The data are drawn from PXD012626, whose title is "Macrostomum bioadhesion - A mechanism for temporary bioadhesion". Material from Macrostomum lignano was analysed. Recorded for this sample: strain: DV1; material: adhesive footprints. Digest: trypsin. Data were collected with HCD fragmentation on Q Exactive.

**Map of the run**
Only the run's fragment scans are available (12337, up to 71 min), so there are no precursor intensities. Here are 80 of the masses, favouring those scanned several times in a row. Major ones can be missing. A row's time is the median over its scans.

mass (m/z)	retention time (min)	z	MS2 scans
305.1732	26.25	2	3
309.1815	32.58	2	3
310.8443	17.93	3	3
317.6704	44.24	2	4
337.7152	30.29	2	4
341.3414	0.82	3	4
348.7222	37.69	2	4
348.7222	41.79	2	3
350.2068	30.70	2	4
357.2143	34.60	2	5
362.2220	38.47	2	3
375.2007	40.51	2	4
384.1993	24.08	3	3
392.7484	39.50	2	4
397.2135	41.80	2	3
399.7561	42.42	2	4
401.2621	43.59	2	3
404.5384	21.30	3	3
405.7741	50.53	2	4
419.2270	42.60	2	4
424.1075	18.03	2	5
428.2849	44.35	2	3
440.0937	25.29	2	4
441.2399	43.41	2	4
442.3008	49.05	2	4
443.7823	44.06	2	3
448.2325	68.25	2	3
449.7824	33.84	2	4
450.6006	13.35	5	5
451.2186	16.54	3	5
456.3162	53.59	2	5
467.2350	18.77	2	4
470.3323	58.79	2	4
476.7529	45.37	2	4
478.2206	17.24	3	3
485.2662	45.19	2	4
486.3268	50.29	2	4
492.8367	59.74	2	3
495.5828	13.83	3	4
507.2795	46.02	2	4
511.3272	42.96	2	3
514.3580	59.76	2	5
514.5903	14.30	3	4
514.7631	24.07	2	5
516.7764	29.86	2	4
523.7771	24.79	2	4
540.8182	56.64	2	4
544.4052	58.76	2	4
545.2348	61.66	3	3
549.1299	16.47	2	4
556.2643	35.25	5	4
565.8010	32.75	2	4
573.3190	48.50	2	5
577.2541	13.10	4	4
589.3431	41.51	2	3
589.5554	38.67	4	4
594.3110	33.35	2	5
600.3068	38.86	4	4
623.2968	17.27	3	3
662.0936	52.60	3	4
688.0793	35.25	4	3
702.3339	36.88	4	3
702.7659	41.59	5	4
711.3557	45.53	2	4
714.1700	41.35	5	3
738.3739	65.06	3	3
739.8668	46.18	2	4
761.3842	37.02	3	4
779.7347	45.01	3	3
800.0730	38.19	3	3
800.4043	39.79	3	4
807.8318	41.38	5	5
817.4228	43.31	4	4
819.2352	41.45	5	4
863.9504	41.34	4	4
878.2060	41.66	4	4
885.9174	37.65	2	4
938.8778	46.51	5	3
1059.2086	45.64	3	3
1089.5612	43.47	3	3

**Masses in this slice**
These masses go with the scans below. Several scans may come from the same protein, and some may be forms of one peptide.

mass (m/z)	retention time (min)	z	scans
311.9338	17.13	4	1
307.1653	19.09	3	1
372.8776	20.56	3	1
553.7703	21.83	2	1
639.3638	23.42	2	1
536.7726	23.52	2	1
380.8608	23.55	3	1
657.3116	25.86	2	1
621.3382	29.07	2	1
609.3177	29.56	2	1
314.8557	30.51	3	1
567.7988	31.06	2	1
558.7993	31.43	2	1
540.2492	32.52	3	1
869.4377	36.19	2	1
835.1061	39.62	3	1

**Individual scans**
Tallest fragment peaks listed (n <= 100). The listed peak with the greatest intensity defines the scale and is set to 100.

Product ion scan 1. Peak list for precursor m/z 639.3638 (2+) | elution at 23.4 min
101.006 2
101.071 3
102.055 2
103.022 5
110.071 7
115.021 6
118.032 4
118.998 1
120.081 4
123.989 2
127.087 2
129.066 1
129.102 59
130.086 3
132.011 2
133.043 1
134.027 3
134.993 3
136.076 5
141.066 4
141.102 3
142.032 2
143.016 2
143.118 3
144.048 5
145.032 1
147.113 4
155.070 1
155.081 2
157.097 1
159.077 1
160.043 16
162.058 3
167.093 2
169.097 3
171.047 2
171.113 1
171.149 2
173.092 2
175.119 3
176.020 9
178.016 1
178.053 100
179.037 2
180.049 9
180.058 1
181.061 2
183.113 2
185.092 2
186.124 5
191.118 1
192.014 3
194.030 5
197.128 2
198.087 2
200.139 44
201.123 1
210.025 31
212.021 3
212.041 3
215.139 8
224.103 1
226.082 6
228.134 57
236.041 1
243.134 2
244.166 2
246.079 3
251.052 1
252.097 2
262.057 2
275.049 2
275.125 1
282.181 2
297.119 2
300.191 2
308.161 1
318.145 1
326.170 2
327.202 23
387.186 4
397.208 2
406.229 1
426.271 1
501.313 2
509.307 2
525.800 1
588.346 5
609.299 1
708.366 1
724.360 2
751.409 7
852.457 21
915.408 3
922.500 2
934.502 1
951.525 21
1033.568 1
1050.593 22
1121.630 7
Plausible peptides: {"[Carbamidomethyl]-VAVVTYSTRPK": "70%"}
Source protein: VWFA domain-containing protein (A0A1I8JFZ9), if the peptide is right
Interpreted peaks:
129.102 → a1
130.086 → y1-NH3
136.076 → imm(Y)
143.118 → AV-CO internal
147.113 → y1
157.097 → b1
171.113 → AV internal
183.113 → VT-H2O internal
200.139 → a2
201.123 → VT internal
228.134 → b2
244.166 → y2
282.181 → VVT-H2O internal
300.191 → VVT internal
327.202 → b3
426.271 → b4
501.313 → y4
509.307 → b5-H2O
525.800 → y9++
588.346 → y5
751.409 → y6
852.457 → y7
934.502 → y8-NH3
951.525 → y8
1033.568 → y9-NH3
1050.593 → y9
1121.630 → y10

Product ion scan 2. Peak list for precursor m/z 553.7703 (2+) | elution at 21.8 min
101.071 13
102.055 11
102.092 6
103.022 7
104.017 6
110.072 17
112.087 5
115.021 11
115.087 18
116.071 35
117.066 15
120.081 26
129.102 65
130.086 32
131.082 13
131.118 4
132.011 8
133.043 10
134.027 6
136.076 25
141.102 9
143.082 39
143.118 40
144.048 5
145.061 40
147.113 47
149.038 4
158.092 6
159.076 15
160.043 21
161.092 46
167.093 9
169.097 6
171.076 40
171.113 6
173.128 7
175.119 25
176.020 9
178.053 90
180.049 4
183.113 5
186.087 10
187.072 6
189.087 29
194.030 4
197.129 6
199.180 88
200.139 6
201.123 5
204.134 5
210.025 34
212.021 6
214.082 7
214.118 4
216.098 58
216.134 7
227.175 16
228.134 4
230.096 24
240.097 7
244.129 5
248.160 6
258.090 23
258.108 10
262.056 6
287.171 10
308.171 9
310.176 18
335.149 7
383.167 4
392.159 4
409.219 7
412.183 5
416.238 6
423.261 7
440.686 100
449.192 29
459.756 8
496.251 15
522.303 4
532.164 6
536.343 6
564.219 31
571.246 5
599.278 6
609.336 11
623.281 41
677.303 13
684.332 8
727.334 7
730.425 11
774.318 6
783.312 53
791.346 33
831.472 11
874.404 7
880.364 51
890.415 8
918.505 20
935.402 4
Plausible peptides: {"LIPC[Carbamidomethyl]GGC[Carbamidomethyl]TTK": "98%"}
Source protein: VWFA domain-containing protein (A0A1I8JFZ9)
Interpreted peaks:
129.102 → y1-H2O
130.086 → y1-NH3
133.043 → imm(C(cam))
147.113 → y1
199.180 → a2
227.175 → b2
248.160 → y2
392.159 → y7++
440.686 → y8++
532.164 → PC[Carbamidomethyl]GGC[Carbamidomethyl] internal
623.281 → y6
783.312 → y7
880.364 → y8
Probable co-eluting peptide: STSTGHLIYK (2+, m/z 553.80): b2 189.087, y2 310.176, y3 423.261, y4 536.343, b6 571.246, b7 684.332, y6 730.425, y7 831.472, y8 918.505

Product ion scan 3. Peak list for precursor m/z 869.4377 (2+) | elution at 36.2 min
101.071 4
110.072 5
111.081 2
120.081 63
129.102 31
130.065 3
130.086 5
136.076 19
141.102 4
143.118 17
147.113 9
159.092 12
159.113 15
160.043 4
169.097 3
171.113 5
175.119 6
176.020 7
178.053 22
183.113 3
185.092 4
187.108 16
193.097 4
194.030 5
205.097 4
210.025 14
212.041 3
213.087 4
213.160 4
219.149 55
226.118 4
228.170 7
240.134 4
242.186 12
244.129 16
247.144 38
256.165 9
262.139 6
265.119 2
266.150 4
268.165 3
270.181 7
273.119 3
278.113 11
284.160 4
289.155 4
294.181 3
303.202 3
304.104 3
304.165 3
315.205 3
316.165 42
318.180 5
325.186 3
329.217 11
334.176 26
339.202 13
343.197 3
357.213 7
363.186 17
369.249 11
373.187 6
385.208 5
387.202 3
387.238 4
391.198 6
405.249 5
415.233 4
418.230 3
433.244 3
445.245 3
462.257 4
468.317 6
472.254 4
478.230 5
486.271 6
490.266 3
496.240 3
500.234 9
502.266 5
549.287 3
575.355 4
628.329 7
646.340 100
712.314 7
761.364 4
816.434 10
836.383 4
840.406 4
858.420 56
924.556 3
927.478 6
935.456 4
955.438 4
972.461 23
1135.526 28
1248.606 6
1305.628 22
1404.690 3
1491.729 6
Plausible peptides: {"FVSVGIYNPDPSVTDK": "99%"}
Source protein: VWFA domain-containing protein (A0A1I8JFZ9)
Interpreted peaks:
120.081 → imm(F)
129.102 → y1-H2O
130.086 → y1-NH3
136.076 → imm(Y)
143.118 → GI-CO internal
147.113 → y1
159.113 → VS-CO internal
169.097 → VS-H2O internal
171.113 → GI internal
185.092 → PS internal
187.108 → VS internal
213.087 → PD internal
219.149 → a2
244.129 → y2-H2O
247.144 → b2
262.139 → y2
266.150 → PSV-H2O internal
270.181 → VGI internal
278.113 → YN internal
284.160 → PSV internal
316.165 → b3-H2O
334.176 → b3
343.197 → VSVG internal
357.213 → SVGI internal
363.186 → y3
385.208 → PSVT internal
391.198 → IYN internal
405.249 → a4
415.233 → b4-H2O
433.244 → b4
462.257 → y4
472.254 → b5-H2O
490.266 → b5
496.240 → PDPSV internal
500.234 → PSVTD internal
549.287 → y5
628.329 → y6-H2O
646.340 → y6
761.364 → y7
840.406 → y8-H2O
858.420 → y8
955.438 → y9-NH3
972.461 → y9
1135.526 → y10
1248.606 → y11
1305.628 → y12
1404.690 → y13
1491.729 → y14

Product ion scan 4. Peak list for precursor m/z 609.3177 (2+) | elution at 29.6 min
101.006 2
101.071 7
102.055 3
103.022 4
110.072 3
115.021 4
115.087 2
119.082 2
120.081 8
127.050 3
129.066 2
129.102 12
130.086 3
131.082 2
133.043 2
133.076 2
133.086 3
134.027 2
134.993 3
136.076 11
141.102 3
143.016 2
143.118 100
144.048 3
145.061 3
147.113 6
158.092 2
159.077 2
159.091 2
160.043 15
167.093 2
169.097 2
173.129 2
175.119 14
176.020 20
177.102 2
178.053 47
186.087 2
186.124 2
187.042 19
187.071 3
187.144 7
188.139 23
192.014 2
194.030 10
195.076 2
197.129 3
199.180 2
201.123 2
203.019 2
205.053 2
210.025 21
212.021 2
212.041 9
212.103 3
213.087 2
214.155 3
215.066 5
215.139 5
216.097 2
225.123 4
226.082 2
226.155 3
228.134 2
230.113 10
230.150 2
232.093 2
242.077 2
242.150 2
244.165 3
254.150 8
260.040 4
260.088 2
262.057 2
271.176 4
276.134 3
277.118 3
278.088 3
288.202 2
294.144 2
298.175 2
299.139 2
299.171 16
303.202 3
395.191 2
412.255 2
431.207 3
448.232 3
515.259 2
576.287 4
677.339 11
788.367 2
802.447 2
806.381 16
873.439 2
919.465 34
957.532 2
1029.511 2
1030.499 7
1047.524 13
Plausible peptides: {"[Carbamidomethyl]-IQIETQC[Carbamidomethyl]LR": "90%"}
Source protein: VWFA domain-containing protein (A0A1I8JFZ9)
Interpreted peaks:
101.071 → imm(Q)
102.055 → imm(E)
133.043 → imm(C(cam))
143.118 → a1
158.092 → y1-NH3
175.119 → y1
271.176 → a2
288.202 → y2
299.171 → b2
412.255 → b3
431.207 → y3-NH3
448.232 → y3
515.259 → y8-H2O++
576.287 → y4
677.339 → y5
788.367 → y6-H2O
806.381 → y6
919.465 → y7
1029.511 → y8-H2O
1030.499 → y8-NH3
1047.524 → y8

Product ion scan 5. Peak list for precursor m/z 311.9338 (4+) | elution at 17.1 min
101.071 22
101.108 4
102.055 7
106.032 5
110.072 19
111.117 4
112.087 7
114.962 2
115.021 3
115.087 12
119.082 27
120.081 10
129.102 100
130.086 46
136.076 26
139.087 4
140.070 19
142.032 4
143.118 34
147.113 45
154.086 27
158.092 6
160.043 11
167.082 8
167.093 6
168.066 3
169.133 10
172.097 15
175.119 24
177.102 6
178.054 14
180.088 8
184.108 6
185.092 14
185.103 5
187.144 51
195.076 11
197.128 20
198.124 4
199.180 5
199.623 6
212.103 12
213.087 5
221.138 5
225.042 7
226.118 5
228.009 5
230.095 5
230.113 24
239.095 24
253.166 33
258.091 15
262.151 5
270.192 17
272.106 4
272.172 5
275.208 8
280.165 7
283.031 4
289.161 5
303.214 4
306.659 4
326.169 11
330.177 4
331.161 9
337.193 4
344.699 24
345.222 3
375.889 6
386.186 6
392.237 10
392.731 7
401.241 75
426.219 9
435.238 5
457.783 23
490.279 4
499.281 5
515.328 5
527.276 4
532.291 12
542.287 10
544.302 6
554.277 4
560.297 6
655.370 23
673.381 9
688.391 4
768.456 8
Plausible peptides: {"TQTIIRPC[Carbamidomethyl]KK": "99%"}
Source protein: VWFA domain-containing protein (A0A1I8JFZ9)
Interpreted peaks:
101.071 → imm(Q)
101.108 → imm(K)
112.087 → imm(R-NH3)
129.102 → y1-H2O
130.086 → y1-NH3
147.113 → y1
212.103 → b2-H2O
213.087 → b2-NH3
230.113 → b2
275.208 → y2
331.161 → b3
344.699 → y5++
386.186 → PC[Carbamidomethyl]K internal
392.731 → y6-NH3++
401.241 → y6++
435.238 → y3
457.783 → y7++
527.276 → IRPC[Carbamidomethyl] internal
532.291 → y4
542.287 → RPC[Carbamidomethyl]K internal
688.391 → y5

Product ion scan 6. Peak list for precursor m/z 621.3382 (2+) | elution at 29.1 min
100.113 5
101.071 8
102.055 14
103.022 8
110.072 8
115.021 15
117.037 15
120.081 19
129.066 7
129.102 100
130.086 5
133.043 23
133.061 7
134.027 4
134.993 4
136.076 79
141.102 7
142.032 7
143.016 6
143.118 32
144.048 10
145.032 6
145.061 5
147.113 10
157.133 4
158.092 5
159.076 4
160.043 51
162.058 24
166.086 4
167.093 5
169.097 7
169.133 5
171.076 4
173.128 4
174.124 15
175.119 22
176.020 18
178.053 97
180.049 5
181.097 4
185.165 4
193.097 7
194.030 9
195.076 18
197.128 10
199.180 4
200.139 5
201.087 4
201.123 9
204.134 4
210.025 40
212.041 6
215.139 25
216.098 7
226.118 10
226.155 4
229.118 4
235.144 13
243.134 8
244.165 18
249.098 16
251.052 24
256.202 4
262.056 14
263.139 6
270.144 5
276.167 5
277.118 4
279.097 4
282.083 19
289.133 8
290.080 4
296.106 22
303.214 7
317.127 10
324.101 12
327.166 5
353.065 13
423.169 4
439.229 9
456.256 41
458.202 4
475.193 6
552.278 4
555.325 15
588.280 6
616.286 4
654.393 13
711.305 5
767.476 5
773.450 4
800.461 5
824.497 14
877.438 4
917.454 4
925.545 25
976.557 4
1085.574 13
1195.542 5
Plausible peptides: {"[Carbamidomethyl]-VC[Carbamidomethyl]TGLVVPPSR": "90%"}
Source protein: VWFA domain-containing protein (A0A1I8JFZ9)
Interpreted peaks:
129.102 → a1
133.043 → imm(C(cam))
158.092 → y1-NH3
175.119 → y1
289.133 → a2
317.127 → b2
439.229 → y4-NH3
456.256 → y4
475.193 → b4
555.325 → y5
588.280 → b5
654.393 → y6
767.476 → y7
824.497 → y8
925.545 → y9
1085.574 → y10

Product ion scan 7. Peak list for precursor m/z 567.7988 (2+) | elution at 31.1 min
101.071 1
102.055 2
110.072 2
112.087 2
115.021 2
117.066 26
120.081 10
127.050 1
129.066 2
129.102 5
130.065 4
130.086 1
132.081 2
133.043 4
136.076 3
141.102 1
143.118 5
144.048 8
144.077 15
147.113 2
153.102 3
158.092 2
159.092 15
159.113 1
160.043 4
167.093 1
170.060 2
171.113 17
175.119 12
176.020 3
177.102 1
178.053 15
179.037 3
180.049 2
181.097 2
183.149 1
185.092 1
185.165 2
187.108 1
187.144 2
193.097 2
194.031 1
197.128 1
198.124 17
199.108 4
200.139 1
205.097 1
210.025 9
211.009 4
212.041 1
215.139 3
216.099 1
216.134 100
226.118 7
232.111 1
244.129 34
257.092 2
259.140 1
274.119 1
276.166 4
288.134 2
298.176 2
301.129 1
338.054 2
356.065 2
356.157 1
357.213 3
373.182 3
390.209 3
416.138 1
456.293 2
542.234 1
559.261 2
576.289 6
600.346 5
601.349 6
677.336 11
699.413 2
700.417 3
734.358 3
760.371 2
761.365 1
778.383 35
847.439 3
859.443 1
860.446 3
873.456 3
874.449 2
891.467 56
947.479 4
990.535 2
Plausible peptides: {"[Carbamidomethyl]-SVITTWNTR": "85%"}
Source protein: VWFA domain-containing protein (A0A1I8JFZ9)
Interpreted peaks:
112.087 → imm(R-NH3)
117.066 → a1
158.092 → y1-NH3
159.092 → imm(W)
175.119 → y1
187.144 → IT-CO internal
197.128 → IT-H2O internal
215.139 → IT internal
216.099 → NT internal
216.134 → a2
226.118 → b2-H2O
244.129 → b2
259.140 → y2-NH3
276.166 → y2
288.134 → TW internal
301.129 → WN internal
357.213 → b3
373.182 → y3-NH3
390.209 → y3
559.261 → y4-NH3
576.289 → y4
677.336 → y5
760.371 → y6-H2O
761.365 → y6-NH3
778.383 → y6
873.456 → y7-H2O
874.449 → y7-NH3
891.467 → y7
990.535 → y8

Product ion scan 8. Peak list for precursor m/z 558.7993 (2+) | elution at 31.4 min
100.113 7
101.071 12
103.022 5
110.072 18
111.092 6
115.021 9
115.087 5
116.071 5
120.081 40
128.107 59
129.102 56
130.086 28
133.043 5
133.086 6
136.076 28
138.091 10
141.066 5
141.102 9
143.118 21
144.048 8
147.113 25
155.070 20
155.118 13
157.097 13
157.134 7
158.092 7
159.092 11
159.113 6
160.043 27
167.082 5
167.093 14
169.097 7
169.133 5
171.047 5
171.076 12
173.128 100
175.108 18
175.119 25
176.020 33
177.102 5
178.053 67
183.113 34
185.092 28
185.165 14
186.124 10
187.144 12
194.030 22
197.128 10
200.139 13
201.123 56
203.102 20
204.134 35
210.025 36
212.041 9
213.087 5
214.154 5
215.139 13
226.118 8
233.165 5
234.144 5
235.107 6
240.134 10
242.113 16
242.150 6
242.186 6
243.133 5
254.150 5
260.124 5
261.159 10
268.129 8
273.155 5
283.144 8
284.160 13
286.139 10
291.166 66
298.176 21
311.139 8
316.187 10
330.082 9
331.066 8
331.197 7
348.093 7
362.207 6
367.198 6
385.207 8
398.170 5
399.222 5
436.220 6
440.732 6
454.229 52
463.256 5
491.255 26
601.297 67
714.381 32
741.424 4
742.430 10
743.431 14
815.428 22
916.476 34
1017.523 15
Plausible peptides: {"VTTTIFYSGK": "99%"}
Source protein: VWFA domain-containing protein (A0A1I8JFZ9)
Interpreted peaks:
120.081 → imm(F)
129.102 → y1-H2O
130.086 → y1-NH3
136.076 → imm(Y)
147.113 → y1
173.128 → a2
183.113 → b2-H2O
186.124 → y2-H2O
201.123 → b2
204.134 → y2
273.155 → y3-H2O
284.160 → b3-H2O
291.166 → y3
298.176 → TTI-H2O internal
316.187 → TTI internal
362.207 → TIF internal
385.207 → b4-H2O
398.170 → FYS internal
436.220 → y4-H2O
454.229 → y4
463.256 → TTIF internal
601.297 → y5
714.381 → y6
815.428 → y7
916.476 → y8
1017.523 → y9

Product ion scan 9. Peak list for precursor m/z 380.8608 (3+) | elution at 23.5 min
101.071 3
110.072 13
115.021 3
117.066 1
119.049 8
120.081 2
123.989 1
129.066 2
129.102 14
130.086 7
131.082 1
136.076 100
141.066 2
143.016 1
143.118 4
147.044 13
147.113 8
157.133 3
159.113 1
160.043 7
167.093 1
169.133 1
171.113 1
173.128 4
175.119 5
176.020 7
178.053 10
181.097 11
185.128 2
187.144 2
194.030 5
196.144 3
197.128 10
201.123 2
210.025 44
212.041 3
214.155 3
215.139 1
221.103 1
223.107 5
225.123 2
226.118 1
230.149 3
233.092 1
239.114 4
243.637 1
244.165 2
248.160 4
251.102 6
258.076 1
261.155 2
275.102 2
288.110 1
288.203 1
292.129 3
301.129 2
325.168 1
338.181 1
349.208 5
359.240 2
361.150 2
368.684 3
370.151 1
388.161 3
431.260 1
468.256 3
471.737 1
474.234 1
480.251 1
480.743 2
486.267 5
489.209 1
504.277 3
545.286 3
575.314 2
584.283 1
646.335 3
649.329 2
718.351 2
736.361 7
Plausible peptides: {"YQLSYHTTK": "99%"}
Source protein: VWFA domain-containing protein (A0A1I8JFZ9)
Interpreted peaks:
101.071 → imm(Q)
110.072 → imm(H)
129.102 → y1-H2O
130.086 → y1-NH3
136.076 → imm(Y)
147.113 → y1
173.128 → LS-CO internal
201.123 → LS internal
221.103 → HT-H2O internal
223.107 → SY-CO internal
230.149 → y2-H2O
233.092 → SY-H2O internal
239.114 → HT internal
243.637 → y4++
248.160 → y2
251.102 → SY internal
275.102 → b2-NH3
292.129 → b2
301.129 → YH internal
325.168 → y5++
349.208 → y3
368.684 → y6++
370.151 → SYH-H2O internal
388.161 → SYH internal
468.256 → y4-H2O
474.234 → b4-H2O
480.251 → y8-H2O++
480.743 → y8-NH3++
486.267 → y4
489.209 → SYHT internal
649.329 → y5
718.351 → y6-H2O
736.361 → y6

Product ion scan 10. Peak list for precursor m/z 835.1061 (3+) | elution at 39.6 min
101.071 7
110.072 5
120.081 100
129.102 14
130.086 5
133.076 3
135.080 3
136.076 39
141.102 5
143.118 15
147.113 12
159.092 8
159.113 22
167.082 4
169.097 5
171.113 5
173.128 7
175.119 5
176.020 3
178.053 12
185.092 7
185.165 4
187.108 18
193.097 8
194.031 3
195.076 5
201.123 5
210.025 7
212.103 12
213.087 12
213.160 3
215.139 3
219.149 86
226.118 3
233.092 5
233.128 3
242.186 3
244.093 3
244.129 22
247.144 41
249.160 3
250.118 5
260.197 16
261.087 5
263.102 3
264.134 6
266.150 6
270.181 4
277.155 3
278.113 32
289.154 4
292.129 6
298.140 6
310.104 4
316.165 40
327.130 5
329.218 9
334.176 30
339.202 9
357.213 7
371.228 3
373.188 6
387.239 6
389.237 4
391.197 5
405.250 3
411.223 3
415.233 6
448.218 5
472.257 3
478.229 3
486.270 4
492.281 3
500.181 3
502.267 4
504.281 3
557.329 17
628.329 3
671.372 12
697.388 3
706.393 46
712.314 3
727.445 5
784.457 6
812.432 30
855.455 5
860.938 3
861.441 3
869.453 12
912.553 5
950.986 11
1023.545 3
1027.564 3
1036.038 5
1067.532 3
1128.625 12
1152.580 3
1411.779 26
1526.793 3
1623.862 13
Compared with scan 3, the neutral mass is about 765.44 Da heavier. Recurring here: that scan's b2, b3 and y1. Shifted by that mass: scan 3's y3 to 1128.625 (y10 here), y6 to 1411.779 (y13 here), y7 to 1526.793 (y14 here), y8 to 1623.862 (y15 here).
Plausible peptides: {"FVSVGIYNPDPSVTDKINPAELK": "99%"}
Source protein: VWFA domain-containing protein (A0A1I8JFZ9)
Interpreted peaks:
120.081 → imm(F)
129.102 → y1-H2O
130.086 → y1-NH3
136.076 → imm(Y)
141.102 → PA-CO internal
143.118 → GI-CO internal
147.113 → y1
159.113 → VS-CO internal
167.082 → PS-H2O internal
169.097 → PA internal
171.113 → GI internal
173.128 → VT-CO internal
185.092 → PS internal
187.108 → VS internal
201.123 → VT internal
212.103 → NP internal
213.087 → PD internal
219.149 → a2
242.186 → y2-H2O
244.129 → DK internal
247.144 → b2
249.160 → IY-CO internal
250.118 → YN-CO internal
260.197 → y2
270.181 → VGI internal
277.155 → IY internal
278.113 → YN internal
298.140 → PAE internal
316.165 → b3-H2O
327.130 → NPD internal
334.176 → b3
357.213 → DKI internal
371.228 → y3-H2O
389.237 → y3
391.197 → IYN internal
411.223 → PAEL internal
415.233 → b4-H2O
448.218 → GIYN internal
472.257 → b5-H2O
557.329 → y5
628.329 → PSVTDK internal
671.372 → y6
697.388 → y13-H2O++
706.393 → y13++
784.457 → y7
812.432 → y15++
860.938 → y16-NH3++
861.441 → y16-NH3++ M+1
869.453 → y16++
912.553 → y8
950.986 → y17++
1036.038 → y19++
1128.625 → y10
1411.779 → y13
1526.793 → y14
1623.862 → y15

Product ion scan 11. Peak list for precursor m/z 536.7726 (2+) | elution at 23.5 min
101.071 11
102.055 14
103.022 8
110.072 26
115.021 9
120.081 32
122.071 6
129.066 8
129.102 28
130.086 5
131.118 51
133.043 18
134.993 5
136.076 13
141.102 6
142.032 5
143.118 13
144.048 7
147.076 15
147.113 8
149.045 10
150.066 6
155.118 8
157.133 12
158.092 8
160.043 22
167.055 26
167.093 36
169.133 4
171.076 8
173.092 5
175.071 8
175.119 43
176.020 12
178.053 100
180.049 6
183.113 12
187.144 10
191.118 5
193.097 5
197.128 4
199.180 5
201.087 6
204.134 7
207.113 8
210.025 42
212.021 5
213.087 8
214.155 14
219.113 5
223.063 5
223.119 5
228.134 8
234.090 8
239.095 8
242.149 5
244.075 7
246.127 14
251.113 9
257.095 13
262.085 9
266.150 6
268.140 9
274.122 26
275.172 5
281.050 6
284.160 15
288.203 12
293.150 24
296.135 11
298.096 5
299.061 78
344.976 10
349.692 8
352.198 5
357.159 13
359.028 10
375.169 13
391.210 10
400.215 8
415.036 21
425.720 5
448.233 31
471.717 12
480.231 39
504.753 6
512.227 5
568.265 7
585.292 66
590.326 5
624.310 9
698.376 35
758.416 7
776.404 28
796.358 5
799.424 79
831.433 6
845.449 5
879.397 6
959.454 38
Plausible peptides: {"IC[Carbamidomethyl]TLHC[Carbamidomethyl]IR": "99%"}
Source protein: VWFA domain-containing protein (A0A1I8JFZ9)
Interpreted peaks:
110.072 → imm(H)
133.043 → imm(C(cam))
158.092 → y1-NH3
175.119 → y1
246.127 → a2
274.122 → b2
288.203 → y2
293.150 → y4++
349.692 → y5++
352.198 → TLH internal
357.159 → b3-H2O
375.169 → b3
391.210 → y6-H2O++
400.215 → y6++
448.233 → y3
471.717 → y7-NH3++
480.231 → y7++
512.227 → C[Carbamidomethyl]TLH internal
568.265 → y4-NH3
585.292 → y4
698.376 → y5
799.424 → y6
959.454 → y7

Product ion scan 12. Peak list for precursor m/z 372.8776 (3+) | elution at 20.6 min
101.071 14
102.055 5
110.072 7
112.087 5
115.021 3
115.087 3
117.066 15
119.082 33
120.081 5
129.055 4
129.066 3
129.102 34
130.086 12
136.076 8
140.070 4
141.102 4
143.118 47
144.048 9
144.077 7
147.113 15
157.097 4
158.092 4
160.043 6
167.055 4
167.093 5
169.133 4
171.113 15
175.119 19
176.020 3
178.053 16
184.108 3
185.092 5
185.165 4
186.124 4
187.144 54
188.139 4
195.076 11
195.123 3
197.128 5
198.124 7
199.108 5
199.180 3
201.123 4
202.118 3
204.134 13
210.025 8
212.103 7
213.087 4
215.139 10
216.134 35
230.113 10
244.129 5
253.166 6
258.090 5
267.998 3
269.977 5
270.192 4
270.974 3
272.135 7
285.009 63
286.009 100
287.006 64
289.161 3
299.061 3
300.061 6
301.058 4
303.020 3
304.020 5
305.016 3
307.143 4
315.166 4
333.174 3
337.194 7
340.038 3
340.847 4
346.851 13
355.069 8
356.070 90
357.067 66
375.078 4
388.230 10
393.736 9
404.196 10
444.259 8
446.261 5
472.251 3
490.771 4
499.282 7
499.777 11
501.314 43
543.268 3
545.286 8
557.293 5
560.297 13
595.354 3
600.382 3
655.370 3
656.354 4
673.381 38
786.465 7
Compared with scan 5, this peptide measures about 128.10 Da lighter. The peaks in common include scan 5's b2 and y1. Moved by the same mass, divided by the ion's charge: that scan's y3 to 307.143 (y2 here), y4 to 404.196 (y3 here), y5 to 560.297 (y4 here), y6++ to 337.194 (y5++ here), y7++ to 393.736 (y6++ here).
Plausible peptides: {"TQTIIRPC[Carbamidomethyl]K": "90%"}
Source protein: VWFA domain-containing protein (A0A1I8JFZ9)
Interpreted peaks:
101.071 → imm(Q)
112.087 → imm(R-NH3)
129.102 → y1-H2O
130.086 → y1-NH3
147.113 → y1
202.118 → a2
212.103 → b2-H2O
213.087 → b2-NH3
230.113 → b2
307.143 → y2
337.194 → y5++
393.736 → y6++
404.196 → y3
444.259 → y7++
499.282 → y8-H2O++
499.777 → y8-NH3++
543.268 → y4-NH3
560.297 → y4
656.354 → y5-NH3
673.381 → y5
786.465 → y6

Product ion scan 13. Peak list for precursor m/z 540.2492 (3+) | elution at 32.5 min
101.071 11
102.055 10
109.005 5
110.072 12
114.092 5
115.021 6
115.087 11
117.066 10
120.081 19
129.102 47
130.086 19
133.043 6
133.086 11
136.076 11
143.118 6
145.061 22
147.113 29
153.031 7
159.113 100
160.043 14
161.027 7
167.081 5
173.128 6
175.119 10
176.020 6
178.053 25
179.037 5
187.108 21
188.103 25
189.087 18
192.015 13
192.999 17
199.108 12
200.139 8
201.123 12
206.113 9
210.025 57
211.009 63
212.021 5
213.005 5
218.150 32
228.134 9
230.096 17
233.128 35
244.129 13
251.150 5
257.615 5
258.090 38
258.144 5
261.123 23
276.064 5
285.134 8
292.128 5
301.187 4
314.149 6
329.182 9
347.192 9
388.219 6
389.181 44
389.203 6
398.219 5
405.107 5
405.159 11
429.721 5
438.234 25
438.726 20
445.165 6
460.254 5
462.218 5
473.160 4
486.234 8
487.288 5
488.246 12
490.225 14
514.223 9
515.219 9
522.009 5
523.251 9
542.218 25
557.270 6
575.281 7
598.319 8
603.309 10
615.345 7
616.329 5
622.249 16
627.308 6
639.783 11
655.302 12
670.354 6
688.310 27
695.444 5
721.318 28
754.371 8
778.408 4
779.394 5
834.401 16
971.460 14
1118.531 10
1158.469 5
Plausible peptides: {"SGVPC[Carbamidomethyl]FHIVC[Carbamidomethyl]DEAK": "99%"}
Source protein: VWFA domain-containing protein (A0A1I8JFZ9)
Interpreted peaks:
102.055 → imm(E)
110.072 → imm(H)
117.066 → a2
120.081 → imm(F)
129.102 → y1-H2O
130.086 → y1-NH3
133.043 → imm(C(cam))
145.061 → b2
147.113 → y1
200.139 → y2-H2O
201.123 → y2-NH3
218.150 → y2
244.129 → b3
329.182 → y3-H2O
347.192 → y3
398.219 → FHI internal
405.107 → C[Carbamidomethyl]DE internal
405.159 → PC[Carbamidomethyl]F internal
445.165 → C[Carbamidomethyl]FH internal
462.218 → y4
486.234 → y8++
542.218 → PC[Carbamidomethyl]FH internal
622.249 → y5
639.783 → y10++
655.302 → PC[Carbamidomethyl]FHI internal
688.310 → y11++
721.318 → y6
754.371 → PC[Carbamidomethyl]FHIV internal
834.401 → y7
971.460 → y8
1118.531 → y9

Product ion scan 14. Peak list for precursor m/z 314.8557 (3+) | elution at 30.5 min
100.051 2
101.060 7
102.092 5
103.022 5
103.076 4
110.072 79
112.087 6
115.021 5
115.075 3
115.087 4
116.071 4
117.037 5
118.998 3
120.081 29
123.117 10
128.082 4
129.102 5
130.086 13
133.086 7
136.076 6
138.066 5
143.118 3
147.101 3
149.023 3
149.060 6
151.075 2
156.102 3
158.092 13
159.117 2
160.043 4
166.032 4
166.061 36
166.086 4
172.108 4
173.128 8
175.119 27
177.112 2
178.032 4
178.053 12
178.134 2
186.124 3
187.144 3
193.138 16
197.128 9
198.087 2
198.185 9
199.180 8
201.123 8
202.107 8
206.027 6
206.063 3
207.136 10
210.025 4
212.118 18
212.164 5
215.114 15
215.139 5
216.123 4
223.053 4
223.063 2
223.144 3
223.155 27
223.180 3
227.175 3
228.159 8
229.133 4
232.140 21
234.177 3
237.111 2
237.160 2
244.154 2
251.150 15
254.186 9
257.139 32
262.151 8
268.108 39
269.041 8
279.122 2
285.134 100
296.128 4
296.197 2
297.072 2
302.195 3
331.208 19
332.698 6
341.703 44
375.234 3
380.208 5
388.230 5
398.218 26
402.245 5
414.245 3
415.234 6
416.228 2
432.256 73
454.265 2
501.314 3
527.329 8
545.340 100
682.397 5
Plausible peptides: {"IFHITVGR": "99%"}
Source protein: VWFA domain-containing protein (A0A1I8JFZ9)
Interpreted peaks:
110.072 → imm(H)
112.087 → imm(R-NH3)
120.081 → imm(F)
158.092 → y1-NH3
173.128 → TV-CO internal
175.119 → y1
187.144 → IT-CO internal
197.128 → IT-H2O internal
201.123 → TV internal
215.114 → y2-NH3
215.139 → IT internal
223.155 → HI-CO internal
232.140 → y2
251.150 → HI internal
257.139 → FH-CO internal
285.134 → FH internal
331.208 → y3
332.698 → y6-H2O++
341.703 → y6++
380.208 → b3-H2O
398.218 → b3
414.245 → y4-H2O
415.234 → y7++
432.256 → y4
527.329 → y5-H2O
545.340 → y5
682.397 → y6

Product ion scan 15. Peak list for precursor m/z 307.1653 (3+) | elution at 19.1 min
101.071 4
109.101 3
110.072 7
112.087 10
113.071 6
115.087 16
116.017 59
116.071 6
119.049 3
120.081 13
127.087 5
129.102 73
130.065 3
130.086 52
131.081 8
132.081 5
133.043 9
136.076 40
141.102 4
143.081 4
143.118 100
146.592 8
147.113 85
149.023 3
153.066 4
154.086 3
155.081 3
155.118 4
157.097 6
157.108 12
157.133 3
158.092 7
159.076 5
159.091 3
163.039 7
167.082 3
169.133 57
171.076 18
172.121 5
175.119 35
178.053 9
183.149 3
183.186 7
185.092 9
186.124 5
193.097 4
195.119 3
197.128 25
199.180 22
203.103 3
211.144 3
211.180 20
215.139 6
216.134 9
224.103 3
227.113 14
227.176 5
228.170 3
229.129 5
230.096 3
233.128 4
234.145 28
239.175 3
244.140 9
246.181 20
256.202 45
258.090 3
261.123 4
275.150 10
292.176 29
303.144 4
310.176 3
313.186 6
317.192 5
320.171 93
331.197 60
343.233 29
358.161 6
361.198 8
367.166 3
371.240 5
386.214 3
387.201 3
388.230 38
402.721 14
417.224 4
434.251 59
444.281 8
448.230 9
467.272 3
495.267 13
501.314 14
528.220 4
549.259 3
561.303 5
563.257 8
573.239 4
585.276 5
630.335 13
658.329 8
Plausible peptides: {"RYPC[Carbamidomethyl]PVK": "90%"}
Source protein: VWFA domain-containing protein (A0A1I8JFZ9)
Interpreted peaks:
112.087 → imm(R-NH3)
129.102 → y1-H2O
130.086 → y1-NH3
133.043 → imm(C(cam))
136.076 → imm(Y)
147.113 → y1
172.121 → y3++
228.170 → y2-H2O
246.181 → y2
292.176 → a2
303.144 → b2-NH3
320.171 → b2
343.233 → y3
417.224 → b3

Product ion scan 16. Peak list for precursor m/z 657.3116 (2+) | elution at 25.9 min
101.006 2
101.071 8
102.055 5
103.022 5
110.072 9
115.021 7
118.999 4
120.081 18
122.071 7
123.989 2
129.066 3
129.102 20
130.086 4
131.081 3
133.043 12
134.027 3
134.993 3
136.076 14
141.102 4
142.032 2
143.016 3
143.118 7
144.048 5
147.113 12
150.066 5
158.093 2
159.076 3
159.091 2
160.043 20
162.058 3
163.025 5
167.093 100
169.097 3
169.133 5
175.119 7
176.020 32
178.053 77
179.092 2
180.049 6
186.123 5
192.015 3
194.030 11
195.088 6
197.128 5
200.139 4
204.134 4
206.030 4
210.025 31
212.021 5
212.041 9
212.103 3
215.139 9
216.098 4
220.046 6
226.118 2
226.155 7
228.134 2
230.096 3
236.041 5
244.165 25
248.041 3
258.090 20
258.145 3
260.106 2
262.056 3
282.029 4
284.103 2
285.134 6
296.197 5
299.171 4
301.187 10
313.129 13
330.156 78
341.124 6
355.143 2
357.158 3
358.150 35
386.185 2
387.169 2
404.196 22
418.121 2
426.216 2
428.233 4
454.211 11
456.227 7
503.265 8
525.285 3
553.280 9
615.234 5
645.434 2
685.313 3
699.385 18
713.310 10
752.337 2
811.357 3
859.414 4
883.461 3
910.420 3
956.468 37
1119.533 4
Plausible peptides: {"[Carbamidomethyl]-HYPC[Carbamidomethyl]PVVC[Carbamidomethyl]PK": "45%", "H[Carbamidomethyl]YPC[Carbamidomethyl]PVVC[Carbamidomethyl]PK": "45%"}
Too few site-determining ions to place the modification firmly.
Source protein: VWFA domain-containing protein (A0A1I8JFZ9)
Interpreted peaks under the best match:
110.072 → imm(H)
129.102 → y1-H2O
130.086 → y1-NH3
133.043 → imm(C(cam))
136.076 → imm(Y)
147.113 → y1
167.093 → a1
169.133 → PV-CO internal
195.088 → b1
197.128 → PV internal
226.155 → y2-H2O
230.096 → PC[Carbamidomethyl]-CO internal
244.165 → y2
258.090 → PC[Carbamidomethyl] internal
260.106 → VC[Carbamidomethyl] internal
296.197 → PVV internal
330.156 → a2
355.143 → PC[Carbamidomethyl]P internal
357.158 → C[Carbamidomethyl]PV internal
358.150 → b2
386.185 → y3-H2O
387.169 → y3-NH3
404.196 → y3
454.211 → PC[Carbamidomethyl]PV internal
456.227 → C[Carbamidomethyl]PVV internal
503.265 → y4
553.280 → PC[Carbamidomethyl]PVV internal
615.234 → b4
699.385 → y6
713.310 → PC[Carbamidomethyl]PVVC[Carbamidomethyl] internal
811.357 → b6
859.414 → y7
910.420 → b7
956.468 → y8
1119.533 → y9

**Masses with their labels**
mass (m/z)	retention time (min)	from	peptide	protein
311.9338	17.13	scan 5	TQTIIRPC[Carbamidomethyl]KK	VWFA domain-containing protein (A0A1I8JFZ9)
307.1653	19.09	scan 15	RYPC[Carbamidomethyl]PVK	VWFA domain-containing protein (A0A1I8JFZ9)
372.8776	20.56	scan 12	TQTIIRPC[Carbamidomethyl]K	VWFA domain-containing protein (A0A1I8JFZ9)
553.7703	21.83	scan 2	LIPC[Carbamidomethyl]GGC[Carbamidomethyl]TTK	VWFA domain-containing protein (A0A1I8JFZ9)
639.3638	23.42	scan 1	[Carbamidomethyl]-VAVVTYSTRPK (uncertain)	VWFA domain-containing protein (A0A1I8JFZ9), if the peptide is right
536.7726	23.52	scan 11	IC[Carbamidomethyl]TLHC[Carbamidomethyl]IR	VWFA domain-containing protein (A0A1I8JFZ9)
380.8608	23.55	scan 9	YQLSYHTTK	VWFA domain-containing protein (A0A1I8JFZ9)
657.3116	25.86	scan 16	[Carbamidomethyl]-HYPC[Carbamidomethyl]PVVC[Carbamidomethyl]PK (site uncertain)	VWFA domain-containing protein (A0A1I8JFZ9)
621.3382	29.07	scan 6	[Carbamidomethyl]-VC[Carbamidomethyl]TGLVVPPSR	VWFA domain-containing protein (A0A1I8JFZ9)
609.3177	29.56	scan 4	[Carbamidomethyl]-IQIETQC[Carbamidomethyl]LR	VWFA domain-containing protein (A0A1I8JFZ9)
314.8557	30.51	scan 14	IFHITVGR	VWFA domain-containing protein (A0A1I8JFZ9)
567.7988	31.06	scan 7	[Carbamidomethyl]-SVITTWNTR	VWFA domain-containing protein (A0A1I8JFZ9)
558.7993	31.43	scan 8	VTTTIFYSGK	VWFA domain-containing protein (A0A1I8JFZ9)
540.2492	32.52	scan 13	SGVPC[Carbamidomethyl]FHIVC[Carbamidomethyl]DEAK	VWFA domain-containing protein (A0A1I8JFZ9)
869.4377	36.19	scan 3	FVSVGIYNPDPSVTDK	VWFA domain-containing protein (A0A1I8JFZ9)
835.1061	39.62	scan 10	FVSVGIYNPDPSVTDKINPAELK	VWFA domain-containing protein (A0A1I8JFZ9)

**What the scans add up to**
- Scans 2, 3, 4, 5, 6, 7, 8, 9, 10, 11, 12, 13, 14, 15 and 16: 15 peptides of VWFA domain-containing protein (A0A1I8JFZ9). These scans cover residues 311-318, 363-371, 403-412, 537-547, 683-705, 912-918, 922-931, 1046-1055, 1077-1090, 1105-1113, 1126-1135, 1169-1176 and 1257-1265 of its 5061 residues. Scan 1 may belong here too.